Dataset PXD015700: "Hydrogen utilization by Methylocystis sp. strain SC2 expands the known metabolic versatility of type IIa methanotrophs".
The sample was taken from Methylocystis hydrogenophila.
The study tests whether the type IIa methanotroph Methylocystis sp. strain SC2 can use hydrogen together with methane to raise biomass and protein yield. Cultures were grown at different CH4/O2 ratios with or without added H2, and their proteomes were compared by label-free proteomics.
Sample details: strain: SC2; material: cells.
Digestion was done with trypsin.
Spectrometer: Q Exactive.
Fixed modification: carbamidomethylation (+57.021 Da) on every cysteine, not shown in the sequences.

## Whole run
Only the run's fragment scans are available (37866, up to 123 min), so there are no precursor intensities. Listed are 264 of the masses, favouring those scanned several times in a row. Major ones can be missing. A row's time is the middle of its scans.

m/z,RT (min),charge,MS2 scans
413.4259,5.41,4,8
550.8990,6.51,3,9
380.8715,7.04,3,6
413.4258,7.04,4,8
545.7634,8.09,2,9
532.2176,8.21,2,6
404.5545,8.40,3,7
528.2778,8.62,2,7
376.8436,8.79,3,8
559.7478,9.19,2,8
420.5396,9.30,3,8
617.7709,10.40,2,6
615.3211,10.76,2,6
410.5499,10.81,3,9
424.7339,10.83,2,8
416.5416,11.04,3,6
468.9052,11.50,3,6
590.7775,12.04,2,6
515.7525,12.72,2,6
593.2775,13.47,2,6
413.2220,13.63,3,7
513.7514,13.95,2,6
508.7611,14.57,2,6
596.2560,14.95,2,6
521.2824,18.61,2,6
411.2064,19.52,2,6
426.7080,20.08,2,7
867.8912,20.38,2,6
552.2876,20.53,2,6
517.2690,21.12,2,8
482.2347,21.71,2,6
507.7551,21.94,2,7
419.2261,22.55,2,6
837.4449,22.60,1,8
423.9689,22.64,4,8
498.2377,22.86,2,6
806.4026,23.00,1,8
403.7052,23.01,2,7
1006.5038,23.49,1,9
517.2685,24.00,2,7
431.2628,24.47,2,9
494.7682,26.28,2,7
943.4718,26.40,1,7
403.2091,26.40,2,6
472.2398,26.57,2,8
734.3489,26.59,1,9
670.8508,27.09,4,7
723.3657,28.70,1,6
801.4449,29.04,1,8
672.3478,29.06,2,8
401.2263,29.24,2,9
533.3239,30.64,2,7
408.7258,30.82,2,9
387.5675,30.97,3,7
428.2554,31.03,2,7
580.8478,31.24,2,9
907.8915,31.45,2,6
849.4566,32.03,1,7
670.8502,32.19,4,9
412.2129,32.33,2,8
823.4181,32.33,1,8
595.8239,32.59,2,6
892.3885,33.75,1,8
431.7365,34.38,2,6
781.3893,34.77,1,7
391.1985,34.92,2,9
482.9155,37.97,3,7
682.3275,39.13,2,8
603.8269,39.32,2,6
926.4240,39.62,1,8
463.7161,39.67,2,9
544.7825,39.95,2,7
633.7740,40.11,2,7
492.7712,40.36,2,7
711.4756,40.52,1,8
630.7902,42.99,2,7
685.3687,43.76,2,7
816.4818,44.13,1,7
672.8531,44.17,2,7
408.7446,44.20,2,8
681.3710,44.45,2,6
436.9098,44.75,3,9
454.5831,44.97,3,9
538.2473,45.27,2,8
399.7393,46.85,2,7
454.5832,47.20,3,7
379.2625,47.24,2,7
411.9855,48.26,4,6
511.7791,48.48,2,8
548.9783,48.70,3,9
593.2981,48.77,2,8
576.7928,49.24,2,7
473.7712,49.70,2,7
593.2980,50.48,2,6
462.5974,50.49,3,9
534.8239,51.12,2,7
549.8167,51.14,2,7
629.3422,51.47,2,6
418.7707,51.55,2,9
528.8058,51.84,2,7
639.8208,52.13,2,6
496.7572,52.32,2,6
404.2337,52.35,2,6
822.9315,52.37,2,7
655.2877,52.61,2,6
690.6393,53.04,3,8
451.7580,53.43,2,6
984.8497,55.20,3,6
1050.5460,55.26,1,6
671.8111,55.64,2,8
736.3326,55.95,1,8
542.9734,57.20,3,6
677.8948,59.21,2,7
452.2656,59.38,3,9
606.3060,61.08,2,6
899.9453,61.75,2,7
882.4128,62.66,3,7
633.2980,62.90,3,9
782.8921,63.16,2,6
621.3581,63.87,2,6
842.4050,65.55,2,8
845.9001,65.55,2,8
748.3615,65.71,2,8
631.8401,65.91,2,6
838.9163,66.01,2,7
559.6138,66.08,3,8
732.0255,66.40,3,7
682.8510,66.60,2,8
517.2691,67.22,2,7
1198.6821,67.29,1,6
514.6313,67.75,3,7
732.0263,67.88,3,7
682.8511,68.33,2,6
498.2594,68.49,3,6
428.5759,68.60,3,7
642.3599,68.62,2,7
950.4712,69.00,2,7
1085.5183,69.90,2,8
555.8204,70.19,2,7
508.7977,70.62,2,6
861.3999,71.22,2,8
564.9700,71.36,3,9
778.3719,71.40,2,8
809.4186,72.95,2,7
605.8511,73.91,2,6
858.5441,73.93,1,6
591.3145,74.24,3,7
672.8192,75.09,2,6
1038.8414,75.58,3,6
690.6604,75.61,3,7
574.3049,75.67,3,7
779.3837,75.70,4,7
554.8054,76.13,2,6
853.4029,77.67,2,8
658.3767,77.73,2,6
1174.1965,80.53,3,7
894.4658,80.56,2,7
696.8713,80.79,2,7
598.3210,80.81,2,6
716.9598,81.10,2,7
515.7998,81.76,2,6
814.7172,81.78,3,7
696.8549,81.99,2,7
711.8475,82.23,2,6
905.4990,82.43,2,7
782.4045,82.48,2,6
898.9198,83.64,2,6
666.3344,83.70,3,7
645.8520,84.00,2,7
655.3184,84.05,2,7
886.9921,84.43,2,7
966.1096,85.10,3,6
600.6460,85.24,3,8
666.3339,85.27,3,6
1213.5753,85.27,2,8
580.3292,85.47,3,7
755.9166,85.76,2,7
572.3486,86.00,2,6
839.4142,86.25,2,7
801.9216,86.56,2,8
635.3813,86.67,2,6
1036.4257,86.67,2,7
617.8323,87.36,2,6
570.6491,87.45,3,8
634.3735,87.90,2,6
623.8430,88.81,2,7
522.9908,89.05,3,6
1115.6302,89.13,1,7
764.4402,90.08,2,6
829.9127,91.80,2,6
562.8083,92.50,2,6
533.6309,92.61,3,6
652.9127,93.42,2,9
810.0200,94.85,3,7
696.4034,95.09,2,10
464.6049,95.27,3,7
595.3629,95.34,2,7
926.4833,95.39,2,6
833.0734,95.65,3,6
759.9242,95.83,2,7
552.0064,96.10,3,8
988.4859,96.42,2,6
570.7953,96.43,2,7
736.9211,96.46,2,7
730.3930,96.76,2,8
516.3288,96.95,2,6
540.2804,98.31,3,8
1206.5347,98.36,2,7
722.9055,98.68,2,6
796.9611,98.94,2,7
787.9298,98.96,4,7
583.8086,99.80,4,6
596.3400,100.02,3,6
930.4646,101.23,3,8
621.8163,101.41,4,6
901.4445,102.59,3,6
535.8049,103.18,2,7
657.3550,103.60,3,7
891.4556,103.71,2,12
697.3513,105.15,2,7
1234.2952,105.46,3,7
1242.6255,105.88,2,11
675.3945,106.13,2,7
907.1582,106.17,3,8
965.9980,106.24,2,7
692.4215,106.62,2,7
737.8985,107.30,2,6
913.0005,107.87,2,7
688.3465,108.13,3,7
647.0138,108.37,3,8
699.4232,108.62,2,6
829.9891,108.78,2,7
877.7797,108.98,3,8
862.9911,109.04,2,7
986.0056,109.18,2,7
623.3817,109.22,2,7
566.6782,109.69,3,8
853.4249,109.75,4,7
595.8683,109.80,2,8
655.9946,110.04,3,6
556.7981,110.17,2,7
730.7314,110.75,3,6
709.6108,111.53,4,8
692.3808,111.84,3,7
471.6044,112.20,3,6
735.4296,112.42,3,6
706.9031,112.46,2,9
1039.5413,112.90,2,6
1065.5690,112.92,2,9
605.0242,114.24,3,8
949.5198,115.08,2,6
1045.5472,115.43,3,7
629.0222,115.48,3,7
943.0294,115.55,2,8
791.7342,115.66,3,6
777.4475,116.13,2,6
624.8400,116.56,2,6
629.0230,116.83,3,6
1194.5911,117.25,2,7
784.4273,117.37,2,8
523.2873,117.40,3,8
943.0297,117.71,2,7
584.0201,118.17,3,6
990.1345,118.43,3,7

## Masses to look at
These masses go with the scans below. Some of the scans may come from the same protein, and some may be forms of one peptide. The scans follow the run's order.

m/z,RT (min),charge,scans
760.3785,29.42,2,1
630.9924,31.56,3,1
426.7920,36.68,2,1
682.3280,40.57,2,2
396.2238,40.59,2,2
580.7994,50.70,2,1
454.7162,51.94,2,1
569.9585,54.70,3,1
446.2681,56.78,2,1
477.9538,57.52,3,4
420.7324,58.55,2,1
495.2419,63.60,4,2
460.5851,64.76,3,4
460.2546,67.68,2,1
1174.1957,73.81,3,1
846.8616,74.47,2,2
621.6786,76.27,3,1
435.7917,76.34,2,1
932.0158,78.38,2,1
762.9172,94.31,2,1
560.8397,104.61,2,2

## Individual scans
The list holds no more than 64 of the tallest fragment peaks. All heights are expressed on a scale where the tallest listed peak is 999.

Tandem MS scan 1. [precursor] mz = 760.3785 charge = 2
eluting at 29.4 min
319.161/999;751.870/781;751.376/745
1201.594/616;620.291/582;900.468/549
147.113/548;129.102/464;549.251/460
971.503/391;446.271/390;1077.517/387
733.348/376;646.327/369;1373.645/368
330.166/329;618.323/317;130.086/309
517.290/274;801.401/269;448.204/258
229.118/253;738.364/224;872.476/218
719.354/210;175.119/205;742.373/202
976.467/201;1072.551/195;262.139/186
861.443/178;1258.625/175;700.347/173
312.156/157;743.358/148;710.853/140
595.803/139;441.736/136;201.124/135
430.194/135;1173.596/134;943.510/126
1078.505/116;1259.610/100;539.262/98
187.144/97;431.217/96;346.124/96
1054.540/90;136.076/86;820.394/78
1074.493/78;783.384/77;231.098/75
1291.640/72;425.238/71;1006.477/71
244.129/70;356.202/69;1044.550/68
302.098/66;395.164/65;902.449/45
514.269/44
Call: RAQGTWTVATEGDK (near certain)
Labelled peaks:
129.102	y(1)-H2O
130.086	y(1)-NH3
147.113	y(1)
201.124	int(TV)
231.098	int(TE)
244.129	y(2)-H2O
262.139	y(2)
302.098	int(EGD)
319.161	y(3)
356.202	b(3)
430.194	y(4)-H2O
441.736	b(8)-H2O++
448.204	y(4)
514.269	b(5)
549.251	y(5)
620.291	y(6)
700.347	b(6)
719.354	y(7)
751.376	prec-H2O++
751.870	prec-NH3++
783.384	b(7)-H2O
801.401	b(7)
820.394	y(8)
872.476	a(8)
900.468	b(8)
943.510	a(9)
971.503	b(9)
1006.477	y(9)
1044.550	a(10)
1054.540	b(10)-H2O
1072.551	b(10)
1173.596	a(11)
1201.594	b(11)
1258.625	b(12)
1373.645	b(13)

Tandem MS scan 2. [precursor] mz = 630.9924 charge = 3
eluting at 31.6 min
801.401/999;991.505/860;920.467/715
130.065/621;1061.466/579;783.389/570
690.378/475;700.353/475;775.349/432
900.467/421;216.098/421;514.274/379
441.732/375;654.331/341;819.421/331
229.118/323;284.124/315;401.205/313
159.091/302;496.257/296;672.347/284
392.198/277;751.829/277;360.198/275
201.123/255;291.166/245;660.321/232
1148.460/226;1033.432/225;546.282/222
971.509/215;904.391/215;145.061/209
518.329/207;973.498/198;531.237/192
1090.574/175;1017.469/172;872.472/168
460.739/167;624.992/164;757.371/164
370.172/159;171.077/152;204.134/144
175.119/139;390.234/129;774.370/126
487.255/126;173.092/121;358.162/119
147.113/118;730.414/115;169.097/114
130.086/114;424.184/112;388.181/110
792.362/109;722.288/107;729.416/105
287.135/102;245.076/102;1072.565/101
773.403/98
Compared with scan 1, the neutral mass is about 371.21 Da heavier. The peaks in common include that scan's b(5), b(6), b(7), b(8), b(9) and y(1). Moved by the same mass: that scan's y(3) to 690.378 (y(7) here), y(4) to 819.421 (y(8) here), y(5) to 920.467 (y(9) here), y(6) to 991.505 (y(10) here), y(7) to 1090.574 (y(11) here).
Call: RAQGTWTVATEGDKVSGK (near certain)
Labelled peaks:
130.086	y(1)-NH3
145.061	int(SG)
147.113	y(1)
159.091	imm. W
173.092	int(AT)
201.123	int(TV)
204.134	y(2)
287.135	int(QGT)
291.166	y(3)
390.234	y(4)
392.198	b(7)-H2O++
401.205	b(7)++
441.732	b(8)-H2O++
460.739	y(9)++
487.255	y(10)-H2O++
496.257	y(10)++
514.274	b(5)
518.329	y(5)
624.992	prec-H2O+++
690.378	y(7)
700.353	b(6)
773.403	a(7)
783.389	b(7)-H2O
801.401	b(7)
819.421	y(8)
872.472	a(8)
900.467	b(8)
920.467	y(9)
971.509	b(9)
973.498	y(10)-H2O
991.505	y(10)
1090.574	y(11)
Another precursor seems to contribute: LDEENNWGQR [z=2] - y(1) 175.119, b(2) 229.118, b(3) 358.162, y(3) 360.198, y(4) 546.282, y(5) 660.321, y(6) 774.370

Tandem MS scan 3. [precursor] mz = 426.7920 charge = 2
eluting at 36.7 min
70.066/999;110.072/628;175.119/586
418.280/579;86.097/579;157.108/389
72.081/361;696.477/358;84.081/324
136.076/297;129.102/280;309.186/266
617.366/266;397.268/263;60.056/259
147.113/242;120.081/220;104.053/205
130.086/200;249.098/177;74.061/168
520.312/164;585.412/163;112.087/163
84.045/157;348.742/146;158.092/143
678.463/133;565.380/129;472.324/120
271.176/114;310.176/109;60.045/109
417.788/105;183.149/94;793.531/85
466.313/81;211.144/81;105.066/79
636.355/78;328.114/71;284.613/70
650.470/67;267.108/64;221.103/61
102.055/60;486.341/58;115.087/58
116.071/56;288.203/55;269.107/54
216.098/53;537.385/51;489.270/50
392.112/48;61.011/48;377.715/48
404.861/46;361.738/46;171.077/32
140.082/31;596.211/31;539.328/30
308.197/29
Call: RPIVVLR (near certain)
Labelled peaks:
70.066	imm. P
72.081	imm. V
86.097	imm. L/I
112.087	imm. R-NH3
157.108	y(1)-H2O
158.092	y(1)-NH3
175.119	y(1)
271.176	y(2)-NH3
288.203	y(2)
348.742	y(6)++
417.788	prec-H2O++
418.280	prec-NH3++
466.313	b(4)
486.341	y(4)
537.385	a(5)
565.380	b(5)
650.470	a(6)
678.463	b(6)
696.477	y(6)

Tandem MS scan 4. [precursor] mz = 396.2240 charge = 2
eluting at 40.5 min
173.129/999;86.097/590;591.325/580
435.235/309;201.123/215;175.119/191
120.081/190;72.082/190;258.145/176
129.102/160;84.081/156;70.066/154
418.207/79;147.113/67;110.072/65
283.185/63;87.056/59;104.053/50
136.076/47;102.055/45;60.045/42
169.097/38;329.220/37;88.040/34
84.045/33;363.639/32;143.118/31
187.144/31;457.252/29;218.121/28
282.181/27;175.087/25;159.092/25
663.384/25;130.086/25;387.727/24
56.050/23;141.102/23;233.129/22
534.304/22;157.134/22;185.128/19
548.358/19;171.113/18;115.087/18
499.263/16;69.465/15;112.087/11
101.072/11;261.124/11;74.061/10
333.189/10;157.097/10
Call: SLGVPYR (very likely)
Labelled peaks:
60.045	a(1)
70.066	imm. P
72.082	imm. V
86.097	imm. L/I
112.087	imm. R-NH3
129.102	int(GV-CO)
136.076	imm. Y
143.118	int(LG-CO)
157.097	int(GV)
171.113	int(LG)
173.129	a(2)
175.119	y(1)
201.123	b(2)
233.129	int(PY-CO)
258.145	b(3)
261.124	int(PY)
418.207	y(3)-NH3
435.235	y(3)
534.304	y(4)
591.325	y(5)

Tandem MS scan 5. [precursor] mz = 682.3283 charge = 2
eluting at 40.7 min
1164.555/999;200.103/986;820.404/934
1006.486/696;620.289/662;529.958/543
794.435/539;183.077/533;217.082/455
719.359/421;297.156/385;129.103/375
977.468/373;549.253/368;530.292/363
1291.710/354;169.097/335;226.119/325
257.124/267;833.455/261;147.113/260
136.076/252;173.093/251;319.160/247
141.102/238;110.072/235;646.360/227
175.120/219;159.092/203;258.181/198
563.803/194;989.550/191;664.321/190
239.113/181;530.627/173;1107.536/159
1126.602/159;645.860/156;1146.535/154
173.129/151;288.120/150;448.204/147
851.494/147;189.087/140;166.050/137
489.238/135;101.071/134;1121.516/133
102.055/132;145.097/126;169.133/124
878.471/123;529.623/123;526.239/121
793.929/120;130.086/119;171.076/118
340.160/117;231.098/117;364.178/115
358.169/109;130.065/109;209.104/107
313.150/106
Against scan 1, this peptide measures about 156.10 Da lighter. Recurring here: that scan's y(1), y(3), y(4), y(5), y(6), y(7), y(8) and y(9). Shifted by that mass: that scan's b(3) to 200.103 (b(2) here), b(5) to 358.169 (b(4) here).
Call: AQGTWTVATEGDK (near certain)
Labelled peaks:
101.071	imm. Q
102.055	imm. E
129.103	y(1)-H2O
130.086	y(1)-NH3
145.097	int(AT-CO)
147.113	y(1)
159.092	imm. W
173.093	int(AT)
183.077	b(2)-NH3
200.103	b(2)
231.098	int(TE)
239.113	b(3)-H2O
257.124	b(3)
288.120	int(TEG)
319.160	y(3)
340.160	b(4)-H2O
358.169	b(4)
448.204	y(4)
526.239	b(5)-H2O
549.253	y(5)
620.289	y(6)
719.359	y(7)
820.404	y(8)
1006.486	y(9)
1107.536	y(10)
1146.535	y(11)-H2O
1164.555	y(11)

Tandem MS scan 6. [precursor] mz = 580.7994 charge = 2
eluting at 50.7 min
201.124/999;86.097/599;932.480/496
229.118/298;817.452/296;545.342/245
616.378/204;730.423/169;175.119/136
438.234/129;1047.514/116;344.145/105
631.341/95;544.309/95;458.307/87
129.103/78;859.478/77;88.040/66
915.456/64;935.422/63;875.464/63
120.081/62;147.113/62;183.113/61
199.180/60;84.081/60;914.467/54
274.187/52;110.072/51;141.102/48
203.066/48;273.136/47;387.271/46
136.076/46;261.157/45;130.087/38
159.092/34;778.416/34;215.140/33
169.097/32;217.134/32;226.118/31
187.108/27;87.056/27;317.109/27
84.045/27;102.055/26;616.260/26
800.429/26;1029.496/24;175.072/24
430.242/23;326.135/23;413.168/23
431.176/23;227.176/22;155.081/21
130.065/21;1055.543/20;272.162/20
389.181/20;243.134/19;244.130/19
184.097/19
Call: DLDSNASALVR (near certain)
Labelled peaks:
86.097	imm. L/I
87.056	imm. N
88.040	a(1)
175.072	int(DS-CO)
175.119	y(1)
201.124	a(2)
203.066	int(DS)
229.118	b(2)
272.162	int(SAL)
274.187	y(2)
317.109	int(DSN)
326.135	b(3)-H2O
344.145	b(3)
387.271	y(3)
413.168	b(4)-H2O
431.176	b(4)
458.307	y(4)
545.342	y(5)
616.260	b(6)
616.378	y(6)
730.423	y(7)
800.429	y(8)-NH3
817.452	y(8)
914.467	y(9)-H2O
915.456	y(9)-NH3
932.480	y(9)

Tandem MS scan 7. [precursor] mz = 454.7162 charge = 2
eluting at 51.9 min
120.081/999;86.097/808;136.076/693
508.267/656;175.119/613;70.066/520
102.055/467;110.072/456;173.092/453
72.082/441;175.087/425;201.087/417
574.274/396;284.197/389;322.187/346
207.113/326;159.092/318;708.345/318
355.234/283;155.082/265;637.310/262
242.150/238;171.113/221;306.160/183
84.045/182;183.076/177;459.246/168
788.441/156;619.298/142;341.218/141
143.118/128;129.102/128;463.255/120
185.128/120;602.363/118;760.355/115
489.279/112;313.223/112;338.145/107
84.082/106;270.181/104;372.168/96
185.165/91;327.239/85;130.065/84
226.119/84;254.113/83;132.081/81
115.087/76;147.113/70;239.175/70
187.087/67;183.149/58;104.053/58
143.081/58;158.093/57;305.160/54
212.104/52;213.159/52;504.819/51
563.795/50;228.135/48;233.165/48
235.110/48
Call: EAAEWFR (near certain)
Labelled peaks:
84.045	imm. E-H2O
102.055	a(1)
120.081	imm. F
158.093	y(1)-NH3
159.092	imm. W
173.092	a(2)
175.119	y(1)
183.076	b(2)-H2O
201.087	b(2)
254.113	b(3)-H2O
305.160	y(2)-NH3
322.187	y(2)
508.267	y(3)
619.298	y(4)-H2O
637.310	y(4)
708.345	y(5)

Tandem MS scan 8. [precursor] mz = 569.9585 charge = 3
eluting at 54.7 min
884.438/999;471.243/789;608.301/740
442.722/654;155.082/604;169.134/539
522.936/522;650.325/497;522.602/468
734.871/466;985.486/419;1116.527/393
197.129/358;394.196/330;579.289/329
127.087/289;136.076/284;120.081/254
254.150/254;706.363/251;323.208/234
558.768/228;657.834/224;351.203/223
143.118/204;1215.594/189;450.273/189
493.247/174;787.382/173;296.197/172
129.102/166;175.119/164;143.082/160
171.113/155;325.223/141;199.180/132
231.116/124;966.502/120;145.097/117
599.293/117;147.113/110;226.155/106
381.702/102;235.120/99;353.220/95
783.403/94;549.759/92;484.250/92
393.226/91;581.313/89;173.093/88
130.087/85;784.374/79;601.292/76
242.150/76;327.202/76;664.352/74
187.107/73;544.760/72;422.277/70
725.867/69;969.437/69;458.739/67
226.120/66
Call: AAPGPVVMTPHAGEFAR (near certain)
Labelled peaks:
120.081	imm. F
127.087	int(PG-CO)
143.082	b(2)
155.082	int(PG)
169.134	int(PV-CO)
175.119	y(1)
197.129	int(PV)
226.120	int(APG)
231.116	int(VM)
235.120	int(PH)
254.150	int(GPV)
296.197	int(PVV)
351.203	int(PGPV)
353.220	int(GPVV)
393.226	y(3)
394.196	y(7)++
442.722	y(8)++
450.273	int(PGPVV)
493.247	y(9)++
522.602	y(15)+++
522.936	y(15)+++ 13C
549.759	y(10)-H2O++
558.768	y(10)++
579.289	y(5)
581.313	int(PGPVVM)
599.293	y(11)-H2O++
608.301	y(11)++
650.325	y(6)
657.834	y(12)++
706.363	y(13)++
725.867	y(14)-H2O++
734.871	y(14)++
783.403	y(15)++
787.382	y(7)
884.438	y(8)
985.486	y(9)
1116.527	y(10)
1215.594	y(11)

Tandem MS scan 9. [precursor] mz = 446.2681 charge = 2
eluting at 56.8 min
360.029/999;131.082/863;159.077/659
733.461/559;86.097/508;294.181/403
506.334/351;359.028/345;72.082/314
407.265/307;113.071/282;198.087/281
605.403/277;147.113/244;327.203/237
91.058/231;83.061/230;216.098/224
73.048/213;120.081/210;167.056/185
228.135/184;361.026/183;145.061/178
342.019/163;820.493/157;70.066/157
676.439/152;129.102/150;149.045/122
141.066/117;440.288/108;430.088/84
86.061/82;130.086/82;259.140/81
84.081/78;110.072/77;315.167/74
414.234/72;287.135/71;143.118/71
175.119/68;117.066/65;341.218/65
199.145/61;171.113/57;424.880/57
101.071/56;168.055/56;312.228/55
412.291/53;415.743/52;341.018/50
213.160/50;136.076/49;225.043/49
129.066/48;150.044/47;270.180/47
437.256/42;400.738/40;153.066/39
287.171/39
Call: ASGAVVLFK (near certain)
Labelled peaks:
72.082	imm. V
84.081	imm. K-NH3
86.097	imm. L/I
101.071	int(GA-CO)
117.066	int(SG-CO)
120.081	imm. F
129.066	int(GA)
129.102	y(1)-H2O
130.086	y(1)-NH3
131.082	a(2)
141.066	b(2)-H2O
143.118	int(AV-CO)
145.061	int(SG)
147.113	y(1)
159.077	b(2)
171.113	int(AV)
198.087	b(3)-H2O
199.145	int(VV)
213.160	int(VL)
216.098	b(3)
228.135	int(GAV)
259.140	a(4)
270.180	int(AVV)
287.135	b(4)
294.181	y(2)
312.228	int(VVL)
315.167	int(SGAV)
327.203	int(GAVV)
407.265	y(3)
506.334	y(4)
605.403	y(5)
676.439	y(6)
733.461	y(7)
820.493	y(8)

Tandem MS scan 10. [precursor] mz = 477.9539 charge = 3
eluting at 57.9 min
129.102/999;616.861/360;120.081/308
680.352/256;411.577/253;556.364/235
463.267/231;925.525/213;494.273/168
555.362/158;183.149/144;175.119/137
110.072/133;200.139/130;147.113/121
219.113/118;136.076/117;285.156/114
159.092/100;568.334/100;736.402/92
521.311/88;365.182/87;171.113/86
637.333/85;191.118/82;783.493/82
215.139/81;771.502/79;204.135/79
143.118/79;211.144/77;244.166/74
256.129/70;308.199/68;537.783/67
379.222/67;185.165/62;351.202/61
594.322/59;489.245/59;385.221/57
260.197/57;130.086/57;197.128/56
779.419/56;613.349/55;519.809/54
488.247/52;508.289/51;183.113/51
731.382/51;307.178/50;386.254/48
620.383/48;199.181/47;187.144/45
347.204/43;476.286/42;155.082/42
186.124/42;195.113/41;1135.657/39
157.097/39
Call: not identified

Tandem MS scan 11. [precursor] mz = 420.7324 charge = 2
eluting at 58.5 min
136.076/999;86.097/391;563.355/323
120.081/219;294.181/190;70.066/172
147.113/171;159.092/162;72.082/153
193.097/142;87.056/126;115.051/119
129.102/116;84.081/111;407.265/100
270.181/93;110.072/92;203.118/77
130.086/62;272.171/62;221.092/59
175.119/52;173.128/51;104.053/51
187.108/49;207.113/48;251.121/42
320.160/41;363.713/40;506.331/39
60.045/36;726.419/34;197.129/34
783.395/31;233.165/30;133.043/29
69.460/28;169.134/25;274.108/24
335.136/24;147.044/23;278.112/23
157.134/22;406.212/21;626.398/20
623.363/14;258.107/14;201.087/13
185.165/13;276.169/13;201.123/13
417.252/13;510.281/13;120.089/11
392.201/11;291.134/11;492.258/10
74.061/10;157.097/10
Call: GGYGVLFK (near certain)
Labelled peaks:
72.082	imm. V
84.081	imm. K-NH3
86.097	imm. L/I
87.056	a(2)
115.051	b(2)
120.081	imm. F
129.102	y(1)-H2O
130.086	y(1)-NH3
136.076	imm. Y
147.113	y(1)
157.097	int(GV)
193.097	int(GY-CO)
221.092	int(GY)
270.181	int(GVL)
276.169	y(2)-H2O
278.112	b(3)
294.181	y(2)
320.160	int(YGV)
335.136	b(4)
363.713	y(6)++
407.265	y(3)
417.252	int(GVLF)
506.331	y(4)
563.355	y(5)
726.419	y(6)

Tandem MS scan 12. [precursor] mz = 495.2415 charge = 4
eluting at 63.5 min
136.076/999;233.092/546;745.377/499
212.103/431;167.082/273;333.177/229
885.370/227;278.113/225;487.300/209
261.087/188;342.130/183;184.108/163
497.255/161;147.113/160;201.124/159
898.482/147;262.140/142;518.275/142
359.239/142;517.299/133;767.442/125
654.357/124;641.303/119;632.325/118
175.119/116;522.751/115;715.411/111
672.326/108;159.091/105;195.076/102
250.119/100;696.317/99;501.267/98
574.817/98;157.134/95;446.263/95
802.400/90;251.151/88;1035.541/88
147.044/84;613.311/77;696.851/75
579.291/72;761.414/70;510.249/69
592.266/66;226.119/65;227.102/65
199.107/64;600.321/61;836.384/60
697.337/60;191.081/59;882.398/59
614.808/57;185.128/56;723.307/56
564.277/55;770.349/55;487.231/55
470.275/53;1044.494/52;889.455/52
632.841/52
Call: none found

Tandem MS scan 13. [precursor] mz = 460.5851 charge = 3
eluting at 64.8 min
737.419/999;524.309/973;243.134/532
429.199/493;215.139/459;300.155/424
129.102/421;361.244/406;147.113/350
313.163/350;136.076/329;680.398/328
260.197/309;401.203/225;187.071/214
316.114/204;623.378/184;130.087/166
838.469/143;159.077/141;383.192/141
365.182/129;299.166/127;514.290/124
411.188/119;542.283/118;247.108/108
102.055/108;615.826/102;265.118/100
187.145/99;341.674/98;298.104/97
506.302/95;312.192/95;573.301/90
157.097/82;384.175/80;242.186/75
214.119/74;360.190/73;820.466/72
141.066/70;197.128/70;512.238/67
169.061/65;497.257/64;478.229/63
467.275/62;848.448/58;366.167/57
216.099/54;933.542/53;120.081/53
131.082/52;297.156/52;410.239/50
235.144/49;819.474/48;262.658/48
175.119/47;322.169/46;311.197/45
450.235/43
Call: LEGELTGGVYTLK (near certain)
Labelled peaks:
102.055	imm. E
129.102	y(1)-H2O
130.087	y(1)-NH3
131.082	int(TG-CO)
136.076	imm. Y
141.066	int(TG-H2O)
147.113	y(1)
157.097	int(GV)
159.077	int(TG)
169.061	int(EG-H2O)
187.071	int(EG)
214.119	int(GGV)
215.139	a(2)
216.099	int(TGG)
242.186	y(2)-H2O
243.134	b(2)
247.108	int(YT-H2O)
260.197	y(2)
262.658	y(4)++
265.118	int(YT)
298.104	int(EGE-H2O)
300.155	b(3)
312.192	y(5)++
316.114	int(EGE)
361.244	y(3)
401.203	a(4)
411.188	b(4)-H2O
429.199	b(4)
467.275	y(9)-H2O++
506.302	y(4)-H2O
514.290	a(5)
524.309	y(4)
542.283	b(5)
623.378	y(5)
680.398	y(6)
737.419	y(7)
838.469	y(8)
933.542	y(9)-H2O

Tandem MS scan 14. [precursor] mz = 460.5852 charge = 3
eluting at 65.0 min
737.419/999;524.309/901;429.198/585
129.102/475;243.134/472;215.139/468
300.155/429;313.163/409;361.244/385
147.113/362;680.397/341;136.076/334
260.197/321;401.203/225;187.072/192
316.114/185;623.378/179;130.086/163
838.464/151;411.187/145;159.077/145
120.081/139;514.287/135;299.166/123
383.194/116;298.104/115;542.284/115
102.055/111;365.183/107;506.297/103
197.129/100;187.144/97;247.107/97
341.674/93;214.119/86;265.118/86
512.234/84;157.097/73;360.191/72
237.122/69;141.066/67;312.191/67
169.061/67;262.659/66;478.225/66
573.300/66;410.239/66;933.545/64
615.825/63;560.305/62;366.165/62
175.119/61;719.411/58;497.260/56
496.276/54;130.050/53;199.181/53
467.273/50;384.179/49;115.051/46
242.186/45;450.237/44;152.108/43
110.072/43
Same precursor as scan 13 and at about the same time. The peaks in common include scan 13's y(3), y(4), y(4)++, y(5), y(5)++, y(6), y(7) and y(8).
Call: LEGELTGGVYTLK (near certain)
Labelled peaks:
102.055	imm. E
115.051	int(GG)
129.102	y(1)-H2O
130.086	y(1)-NH3
136.076	imm. Y
141.066	int(TG-H2O)
147.113	y(1)
157.097	int(GV)
159.077	int(TG)
169.061	int(EG-H2O)
187.072	int(EG)
214.119	int(GGV)
215.139	a(2)
237.122	int(YT-CO)
242.186	y(2)-H2O
243.134	b(2)
247.107	int(YT-H2O)
260.197	y(2)
262.659	y(4)++
265.118	int(YT)
298.104	int(EGE-H2O)
300.155	b(3)
312.191	y(5)++
316.114	int(EGE)
361.244	y(3)
401.203	a(4)
411.187	b(4)-H2O
429.198	b(4)
467.273	y(9)-H2O++
506.297	y(4)-H2O
514.287	a(5)
524.309	y(4)
542.284	b(5)
560.305	y(11)-H2O++
623.378	y(5)
680.397	y(6)
719.411	y(7)-H2O
737.419	y(7)
838.464	y(8)
933.545	y(9)-H2O

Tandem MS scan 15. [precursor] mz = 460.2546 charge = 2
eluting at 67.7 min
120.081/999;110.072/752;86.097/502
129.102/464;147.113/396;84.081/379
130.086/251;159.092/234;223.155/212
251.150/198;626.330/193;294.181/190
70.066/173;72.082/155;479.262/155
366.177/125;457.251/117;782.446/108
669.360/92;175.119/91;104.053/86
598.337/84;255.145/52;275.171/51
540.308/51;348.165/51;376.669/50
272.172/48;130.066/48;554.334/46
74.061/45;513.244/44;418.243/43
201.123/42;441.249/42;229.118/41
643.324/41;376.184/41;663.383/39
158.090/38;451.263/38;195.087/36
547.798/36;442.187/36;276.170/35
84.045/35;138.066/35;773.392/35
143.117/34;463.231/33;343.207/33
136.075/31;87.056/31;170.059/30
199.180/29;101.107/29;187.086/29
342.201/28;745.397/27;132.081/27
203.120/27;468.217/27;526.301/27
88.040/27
Call: HLDLFFK (near certain)
Labelled peaks:
84.081	imm. K-NH3
86.097	imm. L/I
88.040	imm. D
101.107	imm. K
110.072	imm. H
120.081	imm. F
129.102	y(1)-H2O
130.086	y(1)-NH3
147.113	y(1)
201.123	int(LD-CO)
223.155	a(2)
229.118	int(LD)
251.150	b(2)
276.170	y(2)-H2O
294.181	y(2)
342.201	int(LDL)
348.165	b(3)-H2O
366.177	b(3)
376.184	int(DLF)
441.249	y(3)
451.263	a(4)
479.262	b(4)
554.334	y(4)
598.337	a(5)
626.330	b(5)
669.360	y(5)
773.392	b(6)
782.446	y(6)

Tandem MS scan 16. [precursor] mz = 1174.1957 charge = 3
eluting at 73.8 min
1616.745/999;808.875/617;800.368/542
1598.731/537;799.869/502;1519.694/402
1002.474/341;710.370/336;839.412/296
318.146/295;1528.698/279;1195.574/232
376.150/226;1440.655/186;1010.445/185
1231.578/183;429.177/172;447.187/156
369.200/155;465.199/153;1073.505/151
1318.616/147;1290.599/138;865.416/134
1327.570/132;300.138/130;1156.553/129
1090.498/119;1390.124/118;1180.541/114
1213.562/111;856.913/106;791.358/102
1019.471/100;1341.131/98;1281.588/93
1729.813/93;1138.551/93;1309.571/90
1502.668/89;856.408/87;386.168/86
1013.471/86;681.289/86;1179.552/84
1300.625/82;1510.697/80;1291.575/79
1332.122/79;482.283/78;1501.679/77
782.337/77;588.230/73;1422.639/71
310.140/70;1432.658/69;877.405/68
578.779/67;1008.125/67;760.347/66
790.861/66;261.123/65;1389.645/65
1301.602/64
Call: no confident match

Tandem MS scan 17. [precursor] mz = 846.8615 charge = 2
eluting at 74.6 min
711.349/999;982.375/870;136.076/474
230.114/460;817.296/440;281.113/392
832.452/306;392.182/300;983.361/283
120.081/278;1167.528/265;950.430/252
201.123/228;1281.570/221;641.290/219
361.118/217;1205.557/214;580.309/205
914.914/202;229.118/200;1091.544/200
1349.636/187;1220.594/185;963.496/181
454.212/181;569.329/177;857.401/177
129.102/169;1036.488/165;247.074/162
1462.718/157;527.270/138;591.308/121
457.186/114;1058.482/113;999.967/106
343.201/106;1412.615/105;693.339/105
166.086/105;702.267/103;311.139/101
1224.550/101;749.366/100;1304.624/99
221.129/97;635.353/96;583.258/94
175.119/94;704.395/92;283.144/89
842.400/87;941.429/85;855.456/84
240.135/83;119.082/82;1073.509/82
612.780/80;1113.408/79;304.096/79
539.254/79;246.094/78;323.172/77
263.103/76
Call: unassigned

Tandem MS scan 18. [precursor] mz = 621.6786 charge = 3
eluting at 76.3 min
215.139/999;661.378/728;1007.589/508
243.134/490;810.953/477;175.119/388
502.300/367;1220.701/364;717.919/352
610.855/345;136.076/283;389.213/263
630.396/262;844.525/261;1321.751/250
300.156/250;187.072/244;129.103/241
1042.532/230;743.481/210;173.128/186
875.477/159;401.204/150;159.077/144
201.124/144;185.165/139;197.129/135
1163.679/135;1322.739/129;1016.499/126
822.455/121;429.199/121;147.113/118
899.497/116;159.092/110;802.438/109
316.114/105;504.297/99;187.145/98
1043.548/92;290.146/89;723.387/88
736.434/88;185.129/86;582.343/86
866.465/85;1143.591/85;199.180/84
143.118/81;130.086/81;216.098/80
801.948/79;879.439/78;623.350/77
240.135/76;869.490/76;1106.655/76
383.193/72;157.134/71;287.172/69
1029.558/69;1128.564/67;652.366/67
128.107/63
Relative to scan 14, this peptide measures about 483.28 Da heavier. Recurring here: scan 14's b(2), b(3) and b(4). Shifted by that mass, divided by the ion's charge: scan 14's y(1) to 630.396 (y(5) here), y(2) to 743.481 (y(6) here), y(3) to 844.525 (y(7) here), y(4) to 1007.589 (y(8) here), y(4)++ to 504.297 (y(8)++ here).
Call: LEGELTGGVYTLKLVDR (near certain)
Labelled peaks:
136.076	imm. Y
159.077	int(TG)
175.119	y(1)
187.072	int(EG)
215.139	a(2)
216.098	int(TGG)
243.134	b(2)
290.146	y(2)
300.156	b(3)
316.114	int(EGE)
389.213	y(3)
401.204	a(4)
429.199	b(4)
502.300	y(4)
504.297	y(8)++
582.343	y(10)++
610.855	y(11)++
630.396	y(5)
652.366	y(12)-H2O++
661.378	y(12)++
717.919	y(13)++
743.481	y(6)
801.948	y(15)-H2O++
802.438	y(15)-NH3++
810.953	y(15)++
844.525	y(7)
866.465	y(16)-H2O++
875.477	y(16)++
1007.589	y(8)
1106.655	y(9)
1163.679	y(10)
1220.701	y(11)
1321.751	y(12)

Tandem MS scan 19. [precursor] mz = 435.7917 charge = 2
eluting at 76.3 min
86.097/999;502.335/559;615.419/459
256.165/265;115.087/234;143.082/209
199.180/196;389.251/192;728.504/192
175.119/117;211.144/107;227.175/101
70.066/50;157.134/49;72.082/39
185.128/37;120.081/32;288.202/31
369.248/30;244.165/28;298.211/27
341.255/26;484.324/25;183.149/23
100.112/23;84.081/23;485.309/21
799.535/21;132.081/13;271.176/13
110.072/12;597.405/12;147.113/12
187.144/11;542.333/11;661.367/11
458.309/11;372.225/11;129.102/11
Call: AALLLTLR (near certain)
Labelled peaks:
86.097	imm. L/I
115.087	a(2)
143.082	b(2)
157.134	int(AL-CO)
175.119	y(1)
185.128	int(AL)
199.180	int(LL-CO)
227.175	int(LL)
256.165	b(3)
271.176	y(2)-NH3
288.202	y(2)
298.211	int(ALL)
341.255	a(4)
369.248	b(4)
372.225	y(3)-NH3
389.251	y(3)
484.324	y(4)-H2O
485.309	y(4)-NH3
502.335	y(4)
597.405	y(5)-H2O
615.419	y(5)
728.504	y(6)
799.535	y(7)

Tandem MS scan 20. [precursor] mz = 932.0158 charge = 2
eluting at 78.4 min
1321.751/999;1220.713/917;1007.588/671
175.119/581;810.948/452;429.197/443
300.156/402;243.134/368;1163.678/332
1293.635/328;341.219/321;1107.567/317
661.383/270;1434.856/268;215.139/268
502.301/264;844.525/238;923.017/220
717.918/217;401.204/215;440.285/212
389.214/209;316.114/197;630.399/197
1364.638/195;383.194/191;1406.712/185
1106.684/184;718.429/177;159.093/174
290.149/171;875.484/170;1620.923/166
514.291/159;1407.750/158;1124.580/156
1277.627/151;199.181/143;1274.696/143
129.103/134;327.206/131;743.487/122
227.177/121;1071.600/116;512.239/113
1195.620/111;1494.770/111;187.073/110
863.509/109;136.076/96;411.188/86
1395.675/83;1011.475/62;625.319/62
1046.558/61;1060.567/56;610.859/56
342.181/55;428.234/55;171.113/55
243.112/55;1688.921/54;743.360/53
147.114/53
Same neutral mass as scan 18, at another charge, but 2 min later. The peaks in common include that scan's y(10), y(11), y(11)++, y(12), y(12)++, y(13)++, y(15)++ and y(16)++.
Call: LEGELTGGVYTLKLVDR (near certain)
Labelled peaks:
136.076	imm. Y
175.119	y(1)
187.073	int(EG)
215.139	a(2)
243.134	b(2)
290.149	y(2)
300.156	b(3)
316.114	int(EGE)
389.214	y(3)
401.204	a(4)
411.188	b(4)-H2O
429.197	b(4)
502.301	y(4)
610.859	y(11)++
625.319	b(6)-H2O
630.399	y(5)
661.383	y(12)++
717.918	y(13)++
743.487	y(6)
810.948	y(15)++
844.525	y(7)
875.484	y(16)++
923.017	prec-H2O++
1007.588	y(8)
1163.678	y(10)
1220.713	y(11)
1321.751	y(12)
1434.856	y(13)
1620.923	y(15)
1688.921	b(16)

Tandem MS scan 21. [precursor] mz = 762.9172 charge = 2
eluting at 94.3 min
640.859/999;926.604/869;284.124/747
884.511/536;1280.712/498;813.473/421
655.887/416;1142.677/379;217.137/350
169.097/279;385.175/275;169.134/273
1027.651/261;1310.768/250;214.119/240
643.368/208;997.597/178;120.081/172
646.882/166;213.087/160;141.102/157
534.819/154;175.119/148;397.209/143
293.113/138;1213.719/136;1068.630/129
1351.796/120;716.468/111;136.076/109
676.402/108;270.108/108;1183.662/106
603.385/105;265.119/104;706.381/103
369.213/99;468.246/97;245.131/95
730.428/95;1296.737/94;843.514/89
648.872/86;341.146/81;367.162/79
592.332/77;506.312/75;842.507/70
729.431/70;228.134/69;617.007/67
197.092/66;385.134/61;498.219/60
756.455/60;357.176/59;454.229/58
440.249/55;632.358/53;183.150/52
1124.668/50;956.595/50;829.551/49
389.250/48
Call: unknown

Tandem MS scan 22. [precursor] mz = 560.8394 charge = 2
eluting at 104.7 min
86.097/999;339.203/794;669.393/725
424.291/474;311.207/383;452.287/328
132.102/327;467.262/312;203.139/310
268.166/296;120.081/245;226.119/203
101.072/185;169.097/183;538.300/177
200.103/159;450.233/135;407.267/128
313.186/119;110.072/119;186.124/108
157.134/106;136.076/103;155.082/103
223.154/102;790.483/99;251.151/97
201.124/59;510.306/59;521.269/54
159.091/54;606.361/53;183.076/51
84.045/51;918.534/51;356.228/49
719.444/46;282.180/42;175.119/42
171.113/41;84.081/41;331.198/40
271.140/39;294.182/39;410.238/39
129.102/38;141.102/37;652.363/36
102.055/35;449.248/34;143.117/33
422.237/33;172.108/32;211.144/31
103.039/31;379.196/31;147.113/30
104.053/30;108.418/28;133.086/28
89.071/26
Call: LGPAIPGLAQAL (near certain)
Labelled peaks:
84.045	imm. Q-NH3
86.097	imm. L/I
101.072	imm. Q
132.102	y(1)
141.102	int(PA-CO)
143.117	a(2)
155.082	int(GP)
169.097	int(PA)
171.113	b(2)
172.108	int(AQ-CO)
200.103	int(AQ)
203.139	y(2)
211.144	int(IP)
226.119	int(GPA)
268.166	b(3)
271.140	int(AQA)
282.180	int(PAI)
311.207	a(4)
313.186	y(3)-H2O
331.198	y(3)
339.203	b(4)
424.291	a(5)
452.287	b(5)
467.262	int(PGLAQ)
538.300	int(PGLAQA)
606.361	b(7)
652.363	y(7)-NH3
669.393	y(7)
719.444	b(8)
790.483	b(9)
918.534	b(10)

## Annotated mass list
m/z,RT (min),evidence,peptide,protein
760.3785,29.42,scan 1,RAQGTWTVATEGDK,Uncharacterized protein (A0ABX6EJD1)
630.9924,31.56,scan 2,RAQGTWTVATEGDKVSGK,Uncharacterized protein (A0ABX6EJD1)
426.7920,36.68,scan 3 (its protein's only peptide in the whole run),RPIVVLR,NADH-quinone oxidoreductase subunit E (A0A3G8M7W1) (rests on one peptide)
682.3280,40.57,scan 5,AQGTWTVATEGDK,Uncharacterized protein (A0ABX6EJD1)
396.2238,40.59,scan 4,SLGVPYR,VWFA domain-containing protein (A0A9W6GZ40)
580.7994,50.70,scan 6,DLDSNASALVR,nnrD
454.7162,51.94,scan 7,EAAEWFR,Sel1 repeat family protein (A0ABX6EMR5)
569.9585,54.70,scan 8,AAPGPVVMTPHAGEFAR,nnrD
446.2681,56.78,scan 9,ASGAVVLFK,nnrD
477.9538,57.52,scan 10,unknown,-
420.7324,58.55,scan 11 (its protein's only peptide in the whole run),GGYGVLFK,Ferredoxin-like protein (A0A3G8M8D4) (rests on one peptide)
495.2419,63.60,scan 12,unknown,-
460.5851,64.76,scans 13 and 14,LEGELTGGVYTLK,Uncharacterized protein (A0ABX6EJD1)
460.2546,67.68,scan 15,HLDLFFK,VWFA domain-containing protein (A0A9W6GZ40)
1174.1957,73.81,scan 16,unknown,-
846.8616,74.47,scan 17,unknown,-
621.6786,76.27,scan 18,LEGELTGGVYTLKLVDR,Uncharacterized protein (A0ABX6EJD1)
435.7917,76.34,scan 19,AALLLTLR,Protein-L-isoaspartate O-methyltransferase (A0ABX6ECV4)
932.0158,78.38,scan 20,LEGELTGGVYTLKLVDR,Uncharacterized protein (A0ABX6EJD1)
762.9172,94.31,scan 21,unknown,-
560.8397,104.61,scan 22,LGPAIPGLAQAL,Protein-L-isoaspartate O-methyltransferase (A0ABX6ECV4)

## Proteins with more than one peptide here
- Scans 1, 2, 5, 13, 14, 18 and 20: 5 peptides of Uncharacterized protein (F7D13_13045, A0ABX6EJD1, Methylocystis rosea). These scans cover residues 36-53 and 68-84 of its 123 residues.
- Scans 4 and 15: 2 peptides of VWFA domain-containing protein (LMG27198_46160, A0A9W6GZ40, Methylocystis echinoides). These scans cover residues 252-265 of its 333 residues.
- Scans 6, 8 and 9: 3 peptides of Bifunctional NAD(P)H-hydrate repair enzyme (nnrD, A0A3G8M5Z7, Methylocystis rosea). These scans cover residues 135-145, 374-390 and 414-422 of its 512 residues.
- Scans 19 and 22: 2 peptides of Protein-L-isoaspartate O-methyltransferase (F7D13_01205, A0ABX6ECV4, Methylocystis rosea). These scans cover residues 18-25 and 218-229 of its 229 residues.